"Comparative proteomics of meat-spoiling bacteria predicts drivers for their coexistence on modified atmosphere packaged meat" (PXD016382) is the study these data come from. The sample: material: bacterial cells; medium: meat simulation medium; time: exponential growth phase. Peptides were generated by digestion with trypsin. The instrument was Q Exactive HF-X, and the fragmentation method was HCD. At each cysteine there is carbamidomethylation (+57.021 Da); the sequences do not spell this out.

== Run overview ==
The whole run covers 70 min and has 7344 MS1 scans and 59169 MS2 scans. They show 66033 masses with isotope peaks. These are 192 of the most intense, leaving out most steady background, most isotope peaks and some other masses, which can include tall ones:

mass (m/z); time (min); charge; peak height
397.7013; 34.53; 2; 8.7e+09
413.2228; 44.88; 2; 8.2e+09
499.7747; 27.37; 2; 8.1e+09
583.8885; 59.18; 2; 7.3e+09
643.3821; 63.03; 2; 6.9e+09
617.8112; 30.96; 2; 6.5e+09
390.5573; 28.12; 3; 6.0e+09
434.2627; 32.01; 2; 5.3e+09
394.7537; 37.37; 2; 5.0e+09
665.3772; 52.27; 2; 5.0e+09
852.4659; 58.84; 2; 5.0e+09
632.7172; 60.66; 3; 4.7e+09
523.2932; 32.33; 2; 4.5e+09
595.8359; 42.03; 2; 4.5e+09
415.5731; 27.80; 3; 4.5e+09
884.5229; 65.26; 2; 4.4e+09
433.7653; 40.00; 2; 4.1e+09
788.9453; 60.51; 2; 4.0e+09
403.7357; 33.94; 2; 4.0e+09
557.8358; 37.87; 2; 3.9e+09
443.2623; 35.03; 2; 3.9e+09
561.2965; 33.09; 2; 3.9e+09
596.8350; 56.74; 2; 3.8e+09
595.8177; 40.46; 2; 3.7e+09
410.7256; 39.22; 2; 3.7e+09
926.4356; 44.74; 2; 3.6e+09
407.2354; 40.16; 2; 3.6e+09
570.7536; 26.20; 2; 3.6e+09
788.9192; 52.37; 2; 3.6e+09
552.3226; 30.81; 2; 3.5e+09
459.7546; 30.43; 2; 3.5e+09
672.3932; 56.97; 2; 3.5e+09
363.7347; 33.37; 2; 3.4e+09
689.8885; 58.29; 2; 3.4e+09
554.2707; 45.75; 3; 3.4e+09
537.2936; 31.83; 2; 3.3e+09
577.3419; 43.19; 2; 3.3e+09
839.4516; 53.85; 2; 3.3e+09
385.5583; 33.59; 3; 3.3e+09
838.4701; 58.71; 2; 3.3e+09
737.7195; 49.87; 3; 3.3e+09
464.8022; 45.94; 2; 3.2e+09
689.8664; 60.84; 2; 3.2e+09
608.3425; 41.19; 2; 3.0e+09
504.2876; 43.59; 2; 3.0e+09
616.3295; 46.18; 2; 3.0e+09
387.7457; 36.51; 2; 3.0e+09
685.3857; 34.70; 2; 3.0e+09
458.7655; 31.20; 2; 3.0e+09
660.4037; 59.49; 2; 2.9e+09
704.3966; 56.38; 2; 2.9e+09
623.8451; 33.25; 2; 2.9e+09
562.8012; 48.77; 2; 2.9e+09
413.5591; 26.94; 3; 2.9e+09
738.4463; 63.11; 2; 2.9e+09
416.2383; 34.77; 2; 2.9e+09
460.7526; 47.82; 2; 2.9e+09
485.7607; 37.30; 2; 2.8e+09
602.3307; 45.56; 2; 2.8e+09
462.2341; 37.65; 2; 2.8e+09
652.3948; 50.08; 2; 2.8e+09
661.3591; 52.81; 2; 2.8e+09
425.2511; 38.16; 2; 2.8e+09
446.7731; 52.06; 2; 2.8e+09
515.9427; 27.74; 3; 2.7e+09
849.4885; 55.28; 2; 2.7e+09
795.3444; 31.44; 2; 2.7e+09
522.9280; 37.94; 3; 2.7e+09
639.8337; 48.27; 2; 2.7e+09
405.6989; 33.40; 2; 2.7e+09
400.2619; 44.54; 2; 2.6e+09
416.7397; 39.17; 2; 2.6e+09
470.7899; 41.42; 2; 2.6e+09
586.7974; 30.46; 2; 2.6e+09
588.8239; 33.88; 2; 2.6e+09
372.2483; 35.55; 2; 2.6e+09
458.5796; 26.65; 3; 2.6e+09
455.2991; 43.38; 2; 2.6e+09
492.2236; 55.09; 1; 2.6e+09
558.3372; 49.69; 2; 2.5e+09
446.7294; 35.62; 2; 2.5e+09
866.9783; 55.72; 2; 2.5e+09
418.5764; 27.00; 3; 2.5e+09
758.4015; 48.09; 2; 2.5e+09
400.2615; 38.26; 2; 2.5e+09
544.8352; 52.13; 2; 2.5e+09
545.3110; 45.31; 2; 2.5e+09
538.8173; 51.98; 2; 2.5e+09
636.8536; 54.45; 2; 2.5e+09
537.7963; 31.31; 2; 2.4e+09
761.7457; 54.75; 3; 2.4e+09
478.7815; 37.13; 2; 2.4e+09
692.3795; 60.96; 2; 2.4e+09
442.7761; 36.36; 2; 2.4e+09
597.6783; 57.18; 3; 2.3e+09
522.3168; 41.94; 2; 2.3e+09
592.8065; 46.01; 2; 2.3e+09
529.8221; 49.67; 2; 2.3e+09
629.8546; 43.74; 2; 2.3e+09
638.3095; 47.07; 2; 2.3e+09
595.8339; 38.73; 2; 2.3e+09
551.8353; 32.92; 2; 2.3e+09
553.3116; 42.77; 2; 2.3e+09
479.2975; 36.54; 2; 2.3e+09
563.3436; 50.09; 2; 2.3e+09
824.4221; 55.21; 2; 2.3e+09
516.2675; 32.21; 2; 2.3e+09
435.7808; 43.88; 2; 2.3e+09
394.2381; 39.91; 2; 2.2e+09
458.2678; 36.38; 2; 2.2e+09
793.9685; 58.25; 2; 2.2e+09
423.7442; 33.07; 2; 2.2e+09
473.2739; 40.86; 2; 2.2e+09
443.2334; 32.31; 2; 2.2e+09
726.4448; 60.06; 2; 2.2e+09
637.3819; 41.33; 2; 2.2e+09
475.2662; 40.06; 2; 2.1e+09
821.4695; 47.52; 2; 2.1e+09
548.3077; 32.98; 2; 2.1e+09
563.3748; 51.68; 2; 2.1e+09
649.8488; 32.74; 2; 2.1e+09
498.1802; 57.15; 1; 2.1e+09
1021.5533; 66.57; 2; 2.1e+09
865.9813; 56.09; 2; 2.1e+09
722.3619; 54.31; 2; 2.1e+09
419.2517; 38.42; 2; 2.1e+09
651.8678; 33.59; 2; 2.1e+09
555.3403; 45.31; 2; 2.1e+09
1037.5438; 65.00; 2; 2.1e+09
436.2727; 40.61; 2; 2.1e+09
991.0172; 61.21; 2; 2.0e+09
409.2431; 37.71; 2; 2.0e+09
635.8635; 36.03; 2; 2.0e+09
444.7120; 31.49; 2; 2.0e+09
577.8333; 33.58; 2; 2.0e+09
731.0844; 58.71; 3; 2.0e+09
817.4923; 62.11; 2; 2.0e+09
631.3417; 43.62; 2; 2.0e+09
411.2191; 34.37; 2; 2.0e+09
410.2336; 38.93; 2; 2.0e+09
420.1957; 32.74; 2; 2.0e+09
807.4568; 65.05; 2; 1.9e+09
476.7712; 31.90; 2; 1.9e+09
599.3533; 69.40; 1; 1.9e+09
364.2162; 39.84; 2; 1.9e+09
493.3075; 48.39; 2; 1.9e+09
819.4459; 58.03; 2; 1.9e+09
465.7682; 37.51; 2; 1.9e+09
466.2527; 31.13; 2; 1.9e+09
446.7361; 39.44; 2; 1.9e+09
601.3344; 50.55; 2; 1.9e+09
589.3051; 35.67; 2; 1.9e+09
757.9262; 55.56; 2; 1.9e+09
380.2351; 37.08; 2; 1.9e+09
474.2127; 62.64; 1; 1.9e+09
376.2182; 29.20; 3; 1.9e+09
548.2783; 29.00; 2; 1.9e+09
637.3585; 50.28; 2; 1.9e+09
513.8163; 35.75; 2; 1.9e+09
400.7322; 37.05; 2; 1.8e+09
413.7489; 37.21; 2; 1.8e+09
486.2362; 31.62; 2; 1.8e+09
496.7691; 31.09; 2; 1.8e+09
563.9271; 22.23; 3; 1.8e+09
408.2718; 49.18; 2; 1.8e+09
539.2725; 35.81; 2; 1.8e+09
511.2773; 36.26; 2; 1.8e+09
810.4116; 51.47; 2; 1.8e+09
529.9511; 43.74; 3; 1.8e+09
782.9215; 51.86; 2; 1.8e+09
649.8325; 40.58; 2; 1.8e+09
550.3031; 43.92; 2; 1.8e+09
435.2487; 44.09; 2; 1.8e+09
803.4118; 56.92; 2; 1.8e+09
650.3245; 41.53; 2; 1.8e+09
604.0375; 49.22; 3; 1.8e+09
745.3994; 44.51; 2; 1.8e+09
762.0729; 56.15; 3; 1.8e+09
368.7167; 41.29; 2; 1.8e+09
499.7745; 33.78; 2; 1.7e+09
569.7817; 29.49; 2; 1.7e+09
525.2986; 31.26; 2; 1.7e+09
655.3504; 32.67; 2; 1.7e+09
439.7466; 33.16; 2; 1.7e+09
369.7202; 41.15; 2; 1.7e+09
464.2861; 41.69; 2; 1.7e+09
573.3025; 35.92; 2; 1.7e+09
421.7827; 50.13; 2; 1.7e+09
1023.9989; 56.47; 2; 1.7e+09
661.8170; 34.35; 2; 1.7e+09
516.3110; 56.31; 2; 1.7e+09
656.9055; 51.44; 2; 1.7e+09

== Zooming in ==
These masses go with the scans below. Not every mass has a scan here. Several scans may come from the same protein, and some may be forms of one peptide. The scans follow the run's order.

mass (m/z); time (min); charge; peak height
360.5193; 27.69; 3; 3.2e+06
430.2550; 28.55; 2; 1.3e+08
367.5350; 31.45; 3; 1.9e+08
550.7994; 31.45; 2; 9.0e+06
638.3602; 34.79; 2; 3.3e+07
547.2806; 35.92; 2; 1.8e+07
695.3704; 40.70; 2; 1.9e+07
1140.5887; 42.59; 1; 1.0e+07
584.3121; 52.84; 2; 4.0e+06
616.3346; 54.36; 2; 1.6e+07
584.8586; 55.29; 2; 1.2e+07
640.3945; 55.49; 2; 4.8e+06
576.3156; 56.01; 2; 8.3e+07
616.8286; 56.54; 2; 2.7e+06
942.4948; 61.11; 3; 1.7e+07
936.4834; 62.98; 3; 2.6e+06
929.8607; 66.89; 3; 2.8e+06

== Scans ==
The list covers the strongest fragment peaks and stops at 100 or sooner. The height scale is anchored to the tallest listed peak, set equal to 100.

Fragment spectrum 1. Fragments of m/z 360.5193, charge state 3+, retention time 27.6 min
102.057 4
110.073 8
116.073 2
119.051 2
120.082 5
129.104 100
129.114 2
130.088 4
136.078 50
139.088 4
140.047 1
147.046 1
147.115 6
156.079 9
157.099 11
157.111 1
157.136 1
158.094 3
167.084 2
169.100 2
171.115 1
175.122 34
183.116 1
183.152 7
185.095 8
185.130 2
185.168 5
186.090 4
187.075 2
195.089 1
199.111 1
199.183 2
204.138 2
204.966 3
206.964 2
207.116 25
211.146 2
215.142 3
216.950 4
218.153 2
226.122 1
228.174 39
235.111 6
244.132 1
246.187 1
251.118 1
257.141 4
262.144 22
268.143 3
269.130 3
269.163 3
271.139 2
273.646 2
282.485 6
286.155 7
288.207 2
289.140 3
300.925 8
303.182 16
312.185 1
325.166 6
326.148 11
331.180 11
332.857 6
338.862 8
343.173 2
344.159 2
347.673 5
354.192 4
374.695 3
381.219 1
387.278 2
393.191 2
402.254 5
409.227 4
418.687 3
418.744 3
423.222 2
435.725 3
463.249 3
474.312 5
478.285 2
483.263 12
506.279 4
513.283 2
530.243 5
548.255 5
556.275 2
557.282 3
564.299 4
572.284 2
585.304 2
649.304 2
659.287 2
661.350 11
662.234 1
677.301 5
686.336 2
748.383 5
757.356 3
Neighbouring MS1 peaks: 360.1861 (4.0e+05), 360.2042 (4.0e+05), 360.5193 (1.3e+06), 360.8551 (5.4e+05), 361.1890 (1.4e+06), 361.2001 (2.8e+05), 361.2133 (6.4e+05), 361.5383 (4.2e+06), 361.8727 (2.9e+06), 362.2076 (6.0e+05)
Top hit: YAPSPTGHLH
Conf.: 90%
Annotation: {"156.079": "y1", "269.163": "y2", "463.249": "y4", "564.299": "y5", "661.350": "y6", "331.180": "y6²⁺", "748.383": "y7", "374.695": "y7²⁺", "423.222": "y8²⁺", "282.485": "y8³⁺", "235.111": "b2", "273.646": "y5-H2O²⁺", "207.116": "a2", "393.191": "int PTGH", "409.227": "int TGHL", "506.279": "int PTGHL", "110.073": "immonium H", "136.078": "immonium Y"}

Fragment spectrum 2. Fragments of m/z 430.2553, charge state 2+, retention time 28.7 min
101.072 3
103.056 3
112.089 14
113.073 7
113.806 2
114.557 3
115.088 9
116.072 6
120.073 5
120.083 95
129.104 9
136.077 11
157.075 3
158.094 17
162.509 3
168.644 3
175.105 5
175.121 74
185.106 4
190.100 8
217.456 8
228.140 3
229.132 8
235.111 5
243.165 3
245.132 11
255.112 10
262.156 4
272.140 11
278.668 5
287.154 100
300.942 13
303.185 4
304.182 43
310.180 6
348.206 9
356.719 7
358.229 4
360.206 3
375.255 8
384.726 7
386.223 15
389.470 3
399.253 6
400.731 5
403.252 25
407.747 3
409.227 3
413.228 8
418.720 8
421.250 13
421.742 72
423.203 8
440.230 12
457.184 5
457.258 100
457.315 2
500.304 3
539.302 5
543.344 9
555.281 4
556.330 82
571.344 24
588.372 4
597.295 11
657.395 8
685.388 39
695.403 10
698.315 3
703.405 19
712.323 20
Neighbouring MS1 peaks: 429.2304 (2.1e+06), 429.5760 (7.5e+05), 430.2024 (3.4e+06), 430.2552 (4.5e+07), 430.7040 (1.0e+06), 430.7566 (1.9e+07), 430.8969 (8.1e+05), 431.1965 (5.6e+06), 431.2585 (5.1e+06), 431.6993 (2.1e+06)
Top hit: FRVPANR
Conf.: 99%
Annotation: {"175.121": "y1", "360.206": "y3", "457.258": "y4", "229.132": "y4²⁺", "556.330": "y5", "278.668": "y5²⁺", "356.719": "y6²⁺", "304.182": "b2", "403.252": "b3", "500.304": "b4", "571.344": "b5", "685.388": "b6", "158.094": "y1-NH3", "272.140": "y2-NH3", "440.230": "y4-NH3", "539.302": "y5-NH3", "695.403": "y6-NH3", "348.206": "y6-NH3²⁺", "287.154": "b2-NH3", "386.223": "b3-NH3", "375.255": "a3", "543.344": "a5", "657.395": "a6", "421.250": "prec-H2O²⁺", "421.742": "prec-NH3²⁺", "112.089": "immonium R-NH3", "120.083": "immonium F"}

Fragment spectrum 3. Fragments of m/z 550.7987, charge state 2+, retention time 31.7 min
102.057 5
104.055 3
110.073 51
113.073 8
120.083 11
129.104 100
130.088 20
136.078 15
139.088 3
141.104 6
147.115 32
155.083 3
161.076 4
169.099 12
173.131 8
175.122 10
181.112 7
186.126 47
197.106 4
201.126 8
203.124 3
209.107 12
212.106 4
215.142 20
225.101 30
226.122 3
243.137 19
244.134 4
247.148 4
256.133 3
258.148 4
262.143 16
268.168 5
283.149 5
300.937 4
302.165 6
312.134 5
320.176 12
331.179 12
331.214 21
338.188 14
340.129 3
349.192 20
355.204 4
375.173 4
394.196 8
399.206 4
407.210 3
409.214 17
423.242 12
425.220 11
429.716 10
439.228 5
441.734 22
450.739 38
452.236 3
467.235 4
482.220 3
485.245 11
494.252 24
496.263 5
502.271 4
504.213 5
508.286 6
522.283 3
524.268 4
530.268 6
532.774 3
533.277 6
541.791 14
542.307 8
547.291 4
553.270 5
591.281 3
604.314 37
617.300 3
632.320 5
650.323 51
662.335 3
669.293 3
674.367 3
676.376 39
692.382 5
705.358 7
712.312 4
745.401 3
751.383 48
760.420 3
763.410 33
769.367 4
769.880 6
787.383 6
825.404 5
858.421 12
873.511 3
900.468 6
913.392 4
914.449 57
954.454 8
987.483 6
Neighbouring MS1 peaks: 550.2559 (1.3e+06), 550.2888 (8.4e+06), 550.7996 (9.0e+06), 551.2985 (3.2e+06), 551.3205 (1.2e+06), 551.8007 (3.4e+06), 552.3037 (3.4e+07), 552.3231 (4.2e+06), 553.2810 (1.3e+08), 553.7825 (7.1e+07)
Top hit: LSHSPAVFDK
Conf.: 99%
Annotation: {"147.115": "y1", "262.143": "y2", "409.214": "y3", "508.286": "y4", "676.376": "y6", "763.410": "y7", "900.468": "y8", "450.739": "y8²⁺", "494.252": "y9²⁺", "201.126": "b2", "338.188": "b3", "425.220": "b4", "692.382": "b7", "129.104": "y1-H2O", "130.088": "y1-NH3", "244.134": "y2-H2O", "745.401": "y7-H2O", "441.734": "y8-H2O²⁺", "485.245": "y9-H2O²⁺", "320.176": "b3-H2O", "407.210": "b4-H2O", "674.367": "b7-H2O", "173.131": "a2", "541.791": "prec-H2O²⁺", "256.133": "int SPA", "268.168": "int PAV", "312.134": "int SHS", "355.204": "int SPAV", "530.268": "int PAVFD", "110.073": "immonium H", "120.083": "immonium F"}
Likely also present: GKYFGTDGVR, charge 2, m/z 550.29; its peaks: y1 175.122, b2 186.126, y3 331.214, b3 349.192, b4 496.263, y5 547.291, y6 604.314, y7 751.383, b7 769.367, y8 914.449

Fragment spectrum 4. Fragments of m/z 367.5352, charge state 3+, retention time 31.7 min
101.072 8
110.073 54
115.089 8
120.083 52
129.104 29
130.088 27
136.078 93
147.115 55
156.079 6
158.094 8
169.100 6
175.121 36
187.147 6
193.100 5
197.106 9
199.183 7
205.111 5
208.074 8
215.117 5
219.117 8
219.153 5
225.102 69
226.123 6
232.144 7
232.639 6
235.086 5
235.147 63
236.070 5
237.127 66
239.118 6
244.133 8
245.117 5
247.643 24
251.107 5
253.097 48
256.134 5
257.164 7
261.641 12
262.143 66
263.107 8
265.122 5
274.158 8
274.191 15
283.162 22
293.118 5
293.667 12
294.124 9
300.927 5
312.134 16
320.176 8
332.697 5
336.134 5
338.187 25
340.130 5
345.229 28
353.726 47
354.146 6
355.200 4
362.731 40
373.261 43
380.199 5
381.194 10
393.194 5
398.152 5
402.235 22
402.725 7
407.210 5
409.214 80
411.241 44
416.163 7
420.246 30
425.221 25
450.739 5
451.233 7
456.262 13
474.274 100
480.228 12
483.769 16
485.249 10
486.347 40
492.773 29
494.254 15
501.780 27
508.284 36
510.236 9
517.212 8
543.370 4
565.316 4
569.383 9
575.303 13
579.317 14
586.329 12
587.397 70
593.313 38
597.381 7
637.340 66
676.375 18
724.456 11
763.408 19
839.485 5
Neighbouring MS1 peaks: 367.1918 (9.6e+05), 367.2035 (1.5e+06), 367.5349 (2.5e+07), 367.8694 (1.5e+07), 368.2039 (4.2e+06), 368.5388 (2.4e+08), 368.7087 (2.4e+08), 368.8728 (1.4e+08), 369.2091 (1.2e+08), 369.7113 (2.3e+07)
Same neutral mass as scan 3, in a different charge state and at about the same time. Recurring here: scan 3's y1, y2, y3, y4, y6, y7, y8²⁺ and y9²⁺.
Top hit: LSHSPAVFDK
Conf.: 99%
Annotation: {"147.115": "y1", "262.143": "y2", "409.214": "y3", "205.111": "y3²⁺", "508.284": "y4", "579.317": "y5", "676.375": "y6", "763.408": "y7", "450.739": "y8²⁺", "494.254": "y9²⁺", "338.187": "b3", "425.221": "b4", "261.641": "b5²⁺", "593.313": "b6", "129.104": "y1-H2O", "130.088": "y1-NH3", "244.133": "y2-H2O", "245.117": "y2-NH3", "485.249": "y9-H2O²⁺", "320.176": "b3-H2O", "407.210": "b4-H2O", "575.303": "b6-H2O", "565.316": "a6", "256.134": "int SPA", "294.124": "int SHS-H2O", "312.134": "int SHS", "355.200": "int SPAV", "393.194": "int HSPA", "110.073": "immonium H", "120.083": "immonium F"}

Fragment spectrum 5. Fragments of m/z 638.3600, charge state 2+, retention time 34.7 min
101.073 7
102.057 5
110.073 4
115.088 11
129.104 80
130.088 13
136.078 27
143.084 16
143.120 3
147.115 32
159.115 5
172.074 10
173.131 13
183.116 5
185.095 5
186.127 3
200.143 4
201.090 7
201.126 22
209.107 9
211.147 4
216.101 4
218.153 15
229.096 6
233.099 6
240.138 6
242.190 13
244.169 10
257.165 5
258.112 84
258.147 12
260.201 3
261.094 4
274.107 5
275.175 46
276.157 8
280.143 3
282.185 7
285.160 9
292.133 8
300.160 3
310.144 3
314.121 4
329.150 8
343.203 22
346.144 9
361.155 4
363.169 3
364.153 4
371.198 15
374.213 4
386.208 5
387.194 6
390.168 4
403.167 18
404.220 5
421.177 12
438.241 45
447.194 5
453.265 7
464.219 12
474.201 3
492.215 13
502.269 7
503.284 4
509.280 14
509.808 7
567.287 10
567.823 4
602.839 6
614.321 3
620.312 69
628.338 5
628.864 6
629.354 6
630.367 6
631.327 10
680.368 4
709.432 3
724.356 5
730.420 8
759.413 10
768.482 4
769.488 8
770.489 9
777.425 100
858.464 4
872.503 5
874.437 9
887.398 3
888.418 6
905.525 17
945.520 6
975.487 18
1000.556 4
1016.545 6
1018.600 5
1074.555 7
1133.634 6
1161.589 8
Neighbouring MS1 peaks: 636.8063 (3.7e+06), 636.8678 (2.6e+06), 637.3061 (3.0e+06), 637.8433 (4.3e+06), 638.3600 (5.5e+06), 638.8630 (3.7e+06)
Top hit: AADLKPLYQEK
Conf.: 99%
Annotation: {"147.115": "y1", "276.157": "y2", "404.220": "y3", "567.287": "y4", "680.368": "y5", "777.425": "y6", "905.525": "y7", "453.265": "y7²⁺", "1018.600": "y8", "509.808": "y8²⁺", "1133.634": "y9", "602.839": "y10²⁺", "143.084": "b2", "258.112": "b3", "371.198": "b4", "709.432": "b7", "872.503": "b8", "1000.556": "b9", "129.104": "y1-H2O", "130.088": "y1-NH3", "258.147": "y2-H2O", "386.208": "y3-H2O", "387.194": "y3-NH3", "759.413": "y6-H2O", "115.088": "a2", "343.203": "a4", "629.354": "prec-H2O²⁺", "300.160": "int ADL", "374.213": "int PLY", "403.167": "int YQE-H2O", "421.177": "int YQE", "502.269": "int PLYQ", "101.073": "immonium Q", "102.057": "immonium E", "136.078": "immonium Y"}
Likely also present: ISVTDENQLQK, charge 2, m/z 637.84; its peaks: b2 201.126, y2 275.175, y5 630.367, y7 874.437, y8 975.487, y9 1074.555, y10 1161.589

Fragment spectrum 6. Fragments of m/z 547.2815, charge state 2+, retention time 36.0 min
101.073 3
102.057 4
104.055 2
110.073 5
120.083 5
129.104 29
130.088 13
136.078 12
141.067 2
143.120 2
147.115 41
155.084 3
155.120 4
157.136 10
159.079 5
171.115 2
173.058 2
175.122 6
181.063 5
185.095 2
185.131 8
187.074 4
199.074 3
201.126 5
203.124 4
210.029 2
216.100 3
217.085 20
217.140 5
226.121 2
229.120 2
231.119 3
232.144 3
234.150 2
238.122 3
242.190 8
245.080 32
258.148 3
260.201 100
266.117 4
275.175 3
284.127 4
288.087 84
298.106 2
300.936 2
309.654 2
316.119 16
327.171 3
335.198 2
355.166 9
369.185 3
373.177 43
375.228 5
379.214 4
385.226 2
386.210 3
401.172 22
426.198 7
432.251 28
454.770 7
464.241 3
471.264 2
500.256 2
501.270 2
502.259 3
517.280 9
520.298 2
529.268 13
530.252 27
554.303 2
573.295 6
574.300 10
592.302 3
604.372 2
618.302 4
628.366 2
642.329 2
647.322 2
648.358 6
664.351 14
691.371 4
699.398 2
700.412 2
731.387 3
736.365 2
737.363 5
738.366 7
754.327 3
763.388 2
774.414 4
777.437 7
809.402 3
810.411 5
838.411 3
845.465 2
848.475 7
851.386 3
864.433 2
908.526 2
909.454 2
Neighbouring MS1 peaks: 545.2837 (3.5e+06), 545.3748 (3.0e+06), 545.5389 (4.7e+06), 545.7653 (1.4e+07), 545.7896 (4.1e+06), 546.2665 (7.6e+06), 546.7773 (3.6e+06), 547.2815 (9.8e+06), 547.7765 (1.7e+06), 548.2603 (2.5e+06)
Top hit: DEALFNQQK at M+1
Conf.: 99%
Annotation: {"147.115": "y1", "275.175": "y2", "517.280": "y4", "664.351": "y5", "777.437": "y6", "848.475": "y7", "245.080": "b2", "316.119": "b3", "129.104": "y1-H2O", "130.088": "y1-NH3", "258.148": "y2-NH3", "385.226": "y3-H2O", "386.210": "y3-NH3", "500.256": "y4-NH3", "647.322": "y5-NH3", "298.106": "b3-H2O", "217.085": "a2", "101.073": "immonium Q", "102.057": "immonium E", "120.083": "immonium F"}

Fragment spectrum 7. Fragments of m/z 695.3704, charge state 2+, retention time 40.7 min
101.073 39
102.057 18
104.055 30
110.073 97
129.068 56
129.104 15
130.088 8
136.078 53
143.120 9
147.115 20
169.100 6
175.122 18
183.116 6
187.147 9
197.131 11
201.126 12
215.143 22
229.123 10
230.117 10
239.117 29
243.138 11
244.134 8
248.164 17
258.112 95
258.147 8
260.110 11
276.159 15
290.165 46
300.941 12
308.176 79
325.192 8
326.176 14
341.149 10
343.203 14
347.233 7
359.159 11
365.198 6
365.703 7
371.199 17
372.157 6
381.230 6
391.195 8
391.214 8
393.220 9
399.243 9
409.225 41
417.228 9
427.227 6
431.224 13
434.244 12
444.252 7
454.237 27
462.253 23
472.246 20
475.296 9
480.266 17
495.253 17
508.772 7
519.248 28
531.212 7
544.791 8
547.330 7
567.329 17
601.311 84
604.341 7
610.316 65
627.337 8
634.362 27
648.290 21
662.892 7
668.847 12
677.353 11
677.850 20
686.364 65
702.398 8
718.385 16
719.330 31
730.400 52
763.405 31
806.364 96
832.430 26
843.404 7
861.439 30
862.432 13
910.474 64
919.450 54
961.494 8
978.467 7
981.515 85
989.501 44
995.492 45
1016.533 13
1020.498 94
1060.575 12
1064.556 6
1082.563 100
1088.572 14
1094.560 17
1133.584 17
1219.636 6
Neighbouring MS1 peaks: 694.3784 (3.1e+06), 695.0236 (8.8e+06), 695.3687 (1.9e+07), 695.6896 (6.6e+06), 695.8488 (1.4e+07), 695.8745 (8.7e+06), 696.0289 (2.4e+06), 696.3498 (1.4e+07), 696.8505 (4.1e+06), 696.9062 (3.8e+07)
Top hit: GLHTAFESISTAR
Conf.: 99%
Annotation: {"175.122": "y1", "434.244": "y4", "547.330": "y5", "634.362": "y6", "763.405": "y7", "910.474": "y8", "981.515": "y9", "1082.563": "y10", "610.316": "y11²⁺", "308.176": "b3", "409.225": "b4", "480.266": "b5", "627.337": "b6", "843.404": "b8", "1064.556": "y10-H2O", "601.311": "y11-H2O²⁺", "290.165": "b3-H2O", "391.214": "b4-H2O", "462.253": "b5-H2O", "143.120": "a2", "381.230": "a4", "686.364": "prec-H2O²⁺", "102.057": "immonium E", "110.073": "immonium H"}
Likely also present: LERPAYMQVYNNEQVTK, charge 3, m/z 695.03; its peaks: y1 147.115, b2 243.138, y2 248.164, y3 347.233, b3 399.243, y4 475.296, b5 567.329, y5 604.341, y6 718.385, b6 730.400, y7 832.430, b7 861.439, b8 989.501, y8 995.492, b9 1088.572, y9 1094.560

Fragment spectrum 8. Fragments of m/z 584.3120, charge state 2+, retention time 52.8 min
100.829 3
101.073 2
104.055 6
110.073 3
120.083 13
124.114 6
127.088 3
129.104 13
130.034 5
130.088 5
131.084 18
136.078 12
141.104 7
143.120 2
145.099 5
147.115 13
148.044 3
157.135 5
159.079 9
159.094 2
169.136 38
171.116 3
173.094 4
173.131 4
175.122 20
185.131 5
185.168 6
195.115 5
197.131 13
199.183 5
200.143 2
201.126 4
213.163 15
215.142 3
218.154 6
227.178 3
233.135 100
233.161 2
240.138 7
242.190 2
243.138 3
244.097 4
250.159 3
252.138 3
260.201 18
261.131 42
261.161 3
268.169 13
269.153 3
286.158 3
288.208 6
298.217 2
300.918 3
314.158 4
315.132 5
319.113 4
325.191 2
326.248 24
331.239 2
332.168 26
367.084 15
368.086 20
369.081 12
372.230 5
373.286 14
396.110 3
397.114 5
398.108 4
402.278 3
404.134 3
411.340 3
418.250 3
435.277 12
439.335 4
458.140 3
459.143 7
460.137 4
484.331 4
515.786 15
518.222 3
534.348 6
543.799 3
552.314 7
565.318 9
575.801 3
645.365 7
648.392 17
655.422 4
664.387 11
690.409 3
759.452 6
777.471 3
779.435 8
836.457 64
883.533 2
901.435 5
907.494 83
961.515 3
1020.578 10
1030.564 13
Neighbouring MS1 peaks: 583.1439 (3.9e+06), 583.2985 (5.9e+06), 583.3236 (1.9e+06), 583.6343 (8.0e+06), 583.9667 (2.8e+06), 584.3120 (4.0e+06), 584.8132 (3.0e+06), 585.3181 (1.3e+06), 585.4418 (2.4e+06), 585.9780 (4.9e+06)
Top hit: M[Oxidation]LAGMNVFIR
Conf.: 99%
Annotation: {"175.122": "y1", "288.208": "y2", "435.277": "y3", "534.348": "y4", "648.392": "y5", "779.435": "y6", "836.457": "y7", "907.494": "y8", "1020.578": "y9", "261.131": "b2", "332.168": "b3", "418.250": "y3-NH3", "197.131": "b2-CH4SO", "268.169": "b3-CH4SO", "314.158": "b3-H2O", "325.191": "b4-CH4SO", "233.135": "a2", "552.314": "prec-CH4SO²⁺", "575.801": "prec-NH3²⁺", "157.135": "int LA-CO", "185.131": "int LA", "104.055": "immonium M", "120.083": "immonium F"}

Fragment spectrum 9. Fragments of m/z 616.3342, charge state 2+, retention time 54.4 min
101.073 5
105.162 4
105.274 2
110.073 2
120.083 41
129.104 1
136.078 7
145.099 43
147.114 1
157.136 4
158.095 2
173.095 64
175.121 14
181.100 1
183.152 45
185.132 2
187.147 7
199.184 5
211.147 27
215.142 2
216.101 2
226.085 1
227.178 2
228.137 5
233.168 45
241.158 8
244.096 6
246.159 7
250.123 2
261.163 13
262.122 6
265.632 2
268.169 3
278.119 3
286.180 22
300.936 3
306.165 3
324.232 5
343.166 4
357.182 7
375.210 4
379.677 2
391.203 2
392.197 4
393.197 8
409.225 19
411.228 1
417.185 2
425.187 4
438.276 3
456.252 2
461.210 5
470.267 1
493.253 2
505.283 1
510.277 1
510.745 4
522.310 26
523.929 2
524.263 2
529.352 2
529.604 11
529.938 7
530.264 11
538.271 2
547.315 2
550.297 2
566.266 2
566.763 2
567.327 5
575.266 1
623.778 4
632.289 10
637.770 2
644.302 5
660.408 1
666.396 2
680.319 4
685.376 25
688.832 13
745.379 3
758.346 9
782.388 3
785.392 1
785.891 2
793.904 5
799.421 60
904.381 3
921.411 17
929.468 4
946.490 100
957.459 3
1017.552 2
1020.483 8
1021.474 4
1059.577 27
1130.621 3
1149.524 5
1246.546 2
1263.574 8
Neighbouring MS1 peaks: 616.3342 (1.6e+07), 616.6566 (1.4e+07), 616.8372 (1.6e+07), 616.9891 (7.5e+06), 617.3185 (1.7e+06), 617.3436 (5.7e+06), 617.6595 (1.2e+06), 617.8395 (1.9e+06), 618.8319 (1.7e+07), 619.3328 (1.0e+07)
Top hit: TAIFNYLYAR
Conf.: 99%
Annotation: {"175.121": "y1", "246.159": "y2", "409.225": "y3", "522.310": "y4", "685.376": "y5", "799.421": "y6", "946.490": "y7", "1059.577": "y8", "1130.621": "y9", "173.095": "b2", "286.180": "b3", "158.095": "y1-NH3", "392.197": "y3-NH3", "505.283": "y4-NH3", "782.388": "y6-NH3", "929.468": "y7-NH3", "268.169": "b3-H2O", "530.264": "b5-NH3", "145.099": "a2", "157.136": "int AI-CO", "185.132": "int AI", "250.123": "int NY-CO", "262.122": "int FN", "278.119": "int NY", "375.210": "int IFN", "391.203": "int NYL", "425.187": "int FNY", "538.271": "int IFNY", "120.083": "immonium F", "136.078": "immonium Y"}
Likely also present: LFPIINEVYNNHSMR, charge 3, m/z 616.32; its peaks: b2 261.163, y2 306.165, y3 393.197, y5 644.302, y6 758.346, y7 921.411, y8 1020.483, y9 1149.524, y10 1263.574

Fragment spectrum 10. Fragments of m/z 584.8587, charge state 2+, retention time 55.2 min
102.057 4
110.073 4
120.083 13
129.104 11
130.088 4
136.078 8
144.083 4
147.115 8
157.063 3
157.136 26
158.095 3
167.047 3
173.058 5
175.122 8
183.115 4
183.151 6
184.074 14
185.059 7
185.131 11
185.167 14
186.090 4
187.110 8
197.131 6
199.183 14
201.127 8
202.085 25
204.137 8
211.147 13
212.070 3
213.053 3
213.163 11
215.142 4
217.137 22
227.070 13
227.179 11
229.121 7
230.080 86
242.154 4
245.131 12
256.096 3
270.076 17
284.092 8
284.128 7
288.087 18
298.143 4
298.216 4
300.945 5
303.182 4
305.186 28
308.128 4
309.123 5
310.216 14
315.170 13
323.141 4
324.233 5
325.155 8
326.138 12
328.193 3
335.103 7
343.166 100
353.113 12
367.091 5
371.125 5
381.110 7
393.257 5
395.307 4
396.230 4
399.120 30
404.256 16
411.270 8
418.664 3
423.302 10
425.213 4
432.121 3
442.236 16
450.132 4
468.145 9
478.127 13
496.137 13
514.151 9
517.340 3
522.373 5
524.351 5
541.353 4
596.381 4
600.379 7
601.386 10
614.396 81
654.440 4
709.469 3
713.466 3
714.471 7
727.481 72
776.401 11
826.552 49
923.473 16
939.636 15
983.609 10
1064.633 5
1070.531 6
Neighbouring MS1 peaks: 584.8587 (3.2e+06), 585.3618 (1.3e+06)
Top hit: NDLVLPLVTGK
Conf.: 99%
Annotation: {"147.115": "y1", "204.137": "y2", "305.186": "y3", "404.256": "y4", "517.340": "y5", "614.396": "y6", "727.481": "y7", "826.552": "y8", "939.636": "y9", "230.080": "b2", "343.166": "b3", "442.236": "b4", "129.104": "y1-H2O", "130.088": "y1-NH3", "187.110": "y2-NH3", "596.381": "y6-H2O", "709.469": "y7-H2O", "212.070": "b2-H2O", "213.053": "b2-NH3", "325.155": "b3-H2O", "326.138": "b3-NH3", "425.213": "b4-NH3", "202.085": "a2", "315.170": "a3", "183.115": "int VT-H2O", "183.151": "int LP-CO", "185.167": "int LV-CO", "201.127": "int VT", "211.147": "int LP", "213.163": "int LV", "229.121": "int DL", "310.216": "int VLP", "324.233": "int LPL", "328.193": "int DLV", "423.302": "int LVLP"}

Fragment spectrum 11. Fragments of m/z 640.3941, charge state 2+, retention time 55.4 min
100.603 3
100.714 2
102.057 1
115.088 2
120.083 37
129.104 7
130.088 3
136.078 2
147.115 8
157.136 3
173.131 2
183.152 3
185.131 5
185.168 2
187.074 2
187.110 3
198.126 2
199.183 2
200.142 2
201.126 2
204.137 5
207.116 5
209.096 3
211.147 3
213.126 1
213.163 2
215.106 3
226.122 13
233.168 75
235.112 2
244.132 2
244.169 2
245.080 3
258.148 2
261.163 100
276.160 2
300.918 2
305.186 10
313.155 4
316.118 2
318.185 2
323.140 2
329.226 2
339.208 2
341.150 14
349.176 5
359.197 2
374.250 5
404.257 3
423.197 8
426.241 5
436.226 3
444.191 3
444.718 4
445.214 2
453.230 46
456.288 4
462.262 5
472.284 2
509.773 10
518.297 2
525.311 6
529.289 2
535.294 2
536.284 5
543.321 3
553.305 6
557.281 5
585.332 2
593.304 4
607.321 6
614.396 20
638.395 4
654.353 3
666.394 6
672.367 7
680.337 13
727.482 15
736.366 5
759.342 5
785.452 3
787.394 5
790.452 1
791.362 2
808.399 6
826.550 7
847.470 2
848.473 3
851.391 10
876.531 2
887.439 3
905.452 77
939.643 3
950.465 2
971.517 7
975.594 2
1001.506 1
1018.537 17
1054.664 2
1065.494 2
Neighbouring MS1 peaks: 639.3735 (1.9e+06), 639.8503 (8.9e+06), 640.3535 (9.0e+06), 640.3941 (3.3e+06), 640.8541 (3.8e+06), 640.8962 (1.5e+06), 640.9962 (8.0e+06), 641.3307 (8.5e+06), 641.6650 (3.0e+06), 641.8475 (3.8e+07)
Relative to scan 10, the neutral mass is about 111.07 Da heavier. Recurring here: scan 10's y1, y2, y3, y4, y6, y7, y8 and y9. Shifted by that mass: scan 10's b2 to 341.150 (b3 here), b4 to 553.305 (b5 here).
Top hit: KN[Ammonia-loss]DLVLPLVTGK
Conf.: 65%
Annotation: {"147.115": "y1", "204.137": "y2", "305.186": "y3", "404.257": "y4", "614.396": "y6", "727.482": "y7", "826.550": "y8", "939.643": "y9", "1054.664": "y10", "226.122": "b2", "341.150": "b3", "553.305": "b5", "666.394": "b6", "876.531": "b8", "975.594": "b9", "129.104": "y1-H2O", "130.088": "y1-NH3", "187.110": "y2-NH3", "209.096": "b2-NH3", "323.140": "b3-H2O", "436.226": "b4-H2O", "535.294": "b5-H2O", "536.284": "b5-NH3", "198.126": "a2", "313.155": "a3", "525.311": "a5", "638.395": "a6"}

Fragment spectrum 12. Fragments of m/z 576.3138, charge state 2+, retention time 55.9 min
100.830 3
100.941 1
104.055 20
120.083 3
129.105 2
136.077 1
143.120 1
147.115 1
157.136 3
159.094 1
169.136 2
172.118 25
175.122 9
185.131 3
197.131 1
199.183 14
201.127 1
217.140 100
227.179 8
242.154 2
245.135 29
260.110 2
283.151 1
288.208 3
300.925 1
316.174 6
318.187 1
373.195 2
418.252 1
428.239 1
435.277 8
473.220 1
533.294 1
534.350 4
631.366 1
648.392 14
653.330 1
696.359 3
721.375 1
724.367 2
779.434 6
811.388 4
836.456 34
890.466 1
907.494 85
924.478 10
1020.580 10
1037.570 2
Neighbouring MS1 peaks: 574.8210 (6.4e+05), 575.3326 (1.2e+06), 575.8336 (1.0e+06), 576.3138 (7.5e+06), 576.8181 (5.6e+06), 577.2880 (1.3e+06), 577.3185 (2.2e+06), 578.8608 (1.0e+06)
Relative to scan 8, the neutral mass is about 16.00 Da lighter. Shared peaks include scan 8's y2, y3, y4, y5, y6, y7, y8 and y9. Moved by the same mass: that scan's b2 to 245.135, b3 to 316.174.
Top hit: MLAGMNVFIR
Conf.: 99%
Annotation: {"175.122": "y1", "288.208": "y2", "435.277": "y3", "534.350": "y4", "648.392": "y5", "779.434": "y6", "836.456": "y7", "907.494": "y8", "1020.580": "y9", "245.135": "b2", "316.174": "b3", "373.195": "b4", "418.252": "y3-NH3", "631.366": "y5-NH3", "890.466": "y8-NH3", "217.140": "a2", "157.136": "int LA-CO", "185.131": "int LA", "242.154": "int LAG", "260.110": "int AGM", "104.055": "immonium M", "120.083": "immonium F"}

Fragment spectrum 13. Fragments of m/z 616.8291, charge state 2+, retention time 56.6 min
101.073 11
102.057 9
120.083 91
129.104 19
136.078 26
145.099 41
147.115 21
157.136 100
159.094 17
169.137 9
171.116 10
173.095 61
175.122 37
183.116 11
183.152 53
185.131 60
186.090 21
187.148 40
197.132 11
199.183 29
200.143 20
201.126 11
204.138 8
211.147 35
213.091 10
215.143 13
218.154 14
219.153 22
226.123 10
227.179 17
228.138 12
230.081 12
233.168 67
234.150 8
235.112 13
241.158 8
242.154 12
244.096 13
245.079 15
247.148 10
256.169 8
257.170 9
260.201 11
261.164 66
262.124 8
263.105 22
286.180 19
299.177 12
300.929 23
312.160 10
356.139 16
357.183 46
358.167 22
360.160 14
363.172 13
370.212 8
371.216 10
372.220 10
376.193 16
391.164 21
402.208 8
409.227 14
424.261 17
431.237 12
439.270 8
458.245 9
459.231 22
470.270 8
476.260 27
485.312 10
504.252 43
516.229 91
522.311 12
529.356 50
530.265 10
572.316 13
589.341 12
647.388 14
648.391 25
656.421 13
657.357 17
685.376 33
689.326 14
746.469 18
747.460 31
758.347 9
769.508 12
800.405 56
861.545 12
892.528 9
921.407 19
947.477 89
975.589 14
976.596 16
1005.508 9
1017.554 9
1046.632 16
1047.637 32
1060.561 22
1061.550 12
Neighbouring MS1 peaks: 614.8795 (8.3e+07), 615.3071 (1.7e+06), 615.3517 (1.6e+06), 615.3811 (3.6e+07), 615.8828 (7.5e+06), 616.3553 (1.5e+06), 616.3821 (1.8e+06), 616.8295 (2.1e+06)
Compared with scan 9, the neutral mass is about 0.99 Da heavier. Recurring here: that scan's b2, b3, y1, y3, y4 and y5. Moved by the same mass: that scan's y6 to 800.405, y7 to 947.477, y8 to 1060.561.
Top hit: TAIFN[Deamidated]YLYAR
Conf.: 99%
Annotation: {"175.122": "y1", "409.227": "y3", "522.311": "y4", "685.376": "y5", "800.405": "y6", "947.477": "y7", "1060.561": "y8", "173.095": "b2", "286.180": "b3", "530.265": "b5-H2O", "145.099": "a2", "376.193": "int IFN[Deamidated]", "120.083": "immonium F", "136.078": "immonium Y"}

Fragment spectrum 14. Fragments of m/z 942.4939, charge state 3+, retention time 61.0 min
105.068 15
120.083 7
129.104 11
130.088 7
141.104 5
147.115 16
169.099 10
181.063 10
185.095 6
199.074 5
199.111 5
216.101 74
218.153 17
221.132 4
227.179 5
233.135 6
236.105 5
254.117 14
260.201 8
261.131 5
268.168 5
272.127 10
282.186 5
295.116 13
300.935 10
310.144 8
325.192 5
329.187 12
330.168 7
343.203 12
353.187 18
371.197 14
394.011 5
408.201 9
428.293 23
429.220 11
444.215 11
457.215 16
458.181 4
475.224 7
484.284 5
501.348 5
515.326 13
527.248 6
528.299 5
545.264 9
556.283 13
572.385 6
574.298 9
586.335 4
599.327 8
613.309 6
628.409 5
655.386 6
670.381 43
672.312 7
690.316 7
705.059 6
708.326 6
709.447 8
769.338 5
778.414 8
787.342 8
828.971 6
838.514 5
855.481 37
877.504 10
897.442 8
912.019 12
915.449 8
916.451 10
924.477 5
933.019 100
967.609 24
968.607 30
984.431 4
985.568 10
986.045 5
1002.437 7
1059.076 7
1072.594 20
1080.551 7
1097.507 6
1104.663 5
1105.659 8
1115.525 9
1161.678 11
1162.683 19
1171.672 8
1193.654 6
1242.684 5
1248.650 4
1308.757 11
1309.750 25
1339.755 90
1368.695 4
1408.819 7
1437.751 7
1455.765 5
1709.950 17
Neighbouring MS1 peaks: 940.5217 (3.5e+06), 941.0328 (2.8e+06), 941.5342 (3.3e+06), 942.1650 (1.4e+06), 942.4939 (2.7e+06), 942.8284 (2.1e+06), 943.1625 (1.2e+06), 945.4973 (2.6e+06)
Top hit: SQLDTYFM[Oxidation]LPSSVPAVSFEHAGAILK at M+1
Conf.: 99%
Annotation: {"147.115": "y1", "260.201": "y2", "501.348": "y5", "572.385": "y6", "709.447": "y7", "985.568": "y9", "1072.594": "y10", "1171.672": "y11", "586.335": "y11²⁺", "1339.755": "y13", "670.381": "y13²⁺", "1709.950": "y17", "855.481": "y17²⁺", "912.019": "y18²⁺", "1059.076": "y20²⁺", "1248.650": "y23²⁺", "216.101": "b2", "329.187": "b3", "444.215": "b4", "545.264": "b5", "708.326": "b6", "1002.437": "b8", "1115.525": "b9", "129.104": "y1-H2O", "130.088": "y1-NH3", "199.074": "b2-NH3", "690.316": "b6-H2O", "984.431": "b8-H2O", "1097.507": "b9-H2O", "254.117": "int PSS-H2O", "268.168": "int VPA", "272.127": "int PSS", "371.197": "int PSSV", "408.201": "int FM[Oxidation]L", "458.181": "int YFM[Oxidation]", "120.083": "immonium F"}

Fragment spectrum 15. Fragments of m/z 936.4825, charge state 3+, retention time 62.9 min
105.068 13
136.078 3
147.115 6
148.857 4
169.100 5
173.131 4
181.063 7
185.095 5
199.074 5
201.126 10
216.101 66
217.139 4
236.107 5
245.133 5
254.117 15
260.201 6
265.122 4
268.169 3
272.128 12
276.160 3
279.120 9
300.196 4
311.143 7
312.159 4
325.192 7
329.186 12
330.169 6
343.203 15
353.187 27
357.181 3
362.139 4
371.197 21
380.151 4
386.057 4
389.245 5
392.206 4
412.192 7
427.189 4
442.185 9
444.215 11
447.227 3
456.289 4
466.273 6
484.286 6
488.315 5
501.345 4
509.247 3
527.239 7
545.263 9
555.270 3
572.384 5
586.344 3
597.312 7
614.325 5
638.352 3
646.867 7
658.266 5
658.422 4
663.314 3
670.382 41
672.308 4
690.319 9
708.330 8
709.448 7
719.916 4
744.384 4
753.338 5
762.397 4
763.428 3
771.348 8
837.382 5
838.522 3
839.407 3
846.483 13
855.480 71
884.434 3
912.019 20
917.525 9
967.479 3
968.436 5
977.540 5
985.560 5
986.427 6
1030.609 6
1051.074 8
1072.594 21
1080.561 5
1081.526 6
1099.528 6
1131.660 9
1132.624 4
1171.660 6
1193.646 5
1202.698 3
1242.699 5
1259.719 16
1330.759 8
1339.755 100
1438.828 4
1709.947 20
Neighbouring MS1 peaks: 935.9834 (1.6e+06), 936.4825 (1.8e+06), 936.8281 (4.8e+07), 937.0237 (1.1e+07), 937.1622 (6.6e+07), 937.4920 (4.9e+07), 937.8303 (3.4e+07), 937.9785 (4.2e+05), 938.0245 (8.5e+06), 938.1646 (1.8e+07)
Top hit: not identified

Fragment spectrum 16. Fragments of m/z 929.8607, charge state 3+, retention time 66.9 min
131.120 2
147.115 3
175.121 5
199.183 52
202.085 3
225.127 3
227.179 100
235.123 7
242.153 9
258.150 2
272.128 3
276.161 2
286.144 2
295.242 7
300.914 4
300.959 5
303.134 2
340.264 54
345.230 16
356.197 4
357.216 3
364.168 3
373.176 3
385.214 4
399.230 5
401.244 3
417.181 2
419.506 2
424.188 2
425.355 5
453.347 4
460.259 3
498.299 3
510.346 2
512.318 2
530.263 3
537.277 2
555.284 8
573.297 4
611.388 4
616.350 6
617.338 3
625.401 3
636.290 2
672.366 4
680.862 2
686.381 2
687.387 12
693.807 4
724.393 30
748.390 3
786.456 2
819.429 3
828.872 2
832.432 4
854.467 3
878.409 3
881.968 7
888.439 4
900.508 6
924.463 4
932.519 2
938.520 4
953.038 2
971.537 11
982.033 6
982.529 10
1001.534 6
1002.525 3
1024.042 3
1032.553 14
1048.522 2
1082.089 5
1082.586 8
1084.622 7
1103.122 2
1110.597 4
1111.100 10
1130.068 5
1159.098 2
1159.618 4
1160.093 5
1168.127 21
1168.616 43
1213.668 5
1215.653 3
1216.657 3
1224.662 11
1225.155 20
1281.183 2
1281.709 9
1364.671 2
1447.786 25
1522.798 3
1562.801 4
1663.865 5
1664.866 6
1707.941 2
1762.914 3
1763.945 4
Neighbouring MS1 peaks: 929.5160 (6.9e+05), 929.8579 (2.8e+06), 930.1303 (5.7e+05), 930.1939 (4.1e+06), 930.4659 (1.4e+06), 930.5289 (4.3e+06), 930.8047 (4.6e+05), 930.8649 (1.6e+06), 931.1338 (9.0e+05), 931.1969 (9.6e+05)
Top hit: ILLLN[Deamidated]GVTSIVTDPHEIANVAGVDGIR
Conf.: 98%
Annotation: {"175.121": "y1", "345.230": "y3", "460.259": "y4", "616.350": "y6", "687.387": "y7", "786.456": "y8", "971.537": "y10", "1084.622": "y11", "1213.668": "y12", "1447.786": "y14", "724.393": "y14²⁺", "1562.801": "y15", "1663.865": "y16", "832.432": "y16²⁺", "1762.914": "y17", "881.968": "y17²⁺", "938.520": "y18²⁺", "982.033": "y19²⁺", "1032.553": "y20²⁺", "1082.089": "y21²⁺", "1110.597": "y22²⁺", "1168.127": "y23²⁺", "1224.662": "y24²⁺", "1281.183": "y25²⁺", "854.467": "y25³⁺", "227.179": "b2", "340.264": "b3", "453.347": "b4", "625.401": "b6", "385.214": "y8-NH3²⁺", "1024.042": "y20-NH3²⁺", "1159.098": "y23-H2O²⁺", "1215.653": "y24-H2O²⁺", "900.508": "b17-NH3²⁺", "199.183": "a2", "425.355": "a4", "235.123": "int PH", "258.150": "int GVT", "272.128": "int N[Deamidated]GV", "286.144": "int LN[Deamidated]G", "356.197": "int ANVA", "364.168": "int PHE", "373.176": "int N[Deamidated]GVT", "399.230": "int LLN[Deamidated]G", "401.244": "int VTSI", "982.529": "y19²⁺ isotope", "1082.586": "y21²⁺ isotope", "1111.100": "y22²⁺ isotope", "1225.155": "y24²⁺ isotope", "1664.866": "y16 isotope"}

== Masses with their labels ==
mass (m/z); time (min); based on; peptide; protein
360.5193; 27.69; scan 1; YAPSPTGHLH; gltX
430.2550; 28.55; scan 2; FRVPANR; gltX
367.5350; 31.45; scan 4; LSHSPAVFDK; gltX
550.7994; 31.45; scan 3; LSHSPAVFDK; gltX
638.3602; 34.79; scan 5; AADLKPLYQEK; adeC
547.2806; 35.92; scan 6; DEALFNQQK at M+1; adeC
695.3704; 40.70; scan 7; GLHTAFESISTAR; adeC
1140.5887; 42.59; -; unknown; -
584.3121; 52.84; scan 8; M[Oxidation]LAGMNVFIR; adeC
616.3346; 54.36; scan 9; TAIFNYLYAR; gltX
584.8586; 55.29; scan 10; NDLVLPLVTGK; adeC
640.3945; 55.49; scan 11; KN[Ammonia-loss]DLVLPLVTGK (uncertain); adeC, if the peptide is right
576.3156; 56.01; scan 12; MLAGMNVFIR; adeC
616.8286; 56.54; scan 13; TAIFN[Deamidated]YLYAR; gltX
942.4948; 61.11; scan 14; SQLDTYFM[Oxidation]LPSSVPAVSFEHAGAILK at M+1; adeC
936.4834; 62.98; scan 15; unknown; -
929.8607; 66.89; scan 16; ILLLN[Deamidated]GVTSIVTDPHEIANVAGVDGIR; adeC

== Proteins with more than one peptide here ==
- Scans 1, 2, 3, 4, 9 and 13: 4 peptides of Glutamate--tRNA ligase (gltX, A0A1D2LJ95). These scans cover residues 9-18, 24-33, 160-166 and 312-321 of its 489 residues.
- Scans 5, 6, 7, 8, 10, 12, 14 and 16: 7 peptides of Adenine deaminase (adeC, A0A2X0QK77). These scans cover residues 94-120, 129-165, 236-245, 359-367, 382-392 and 527-539 of its 580 residues. Scan 11 may belong here too.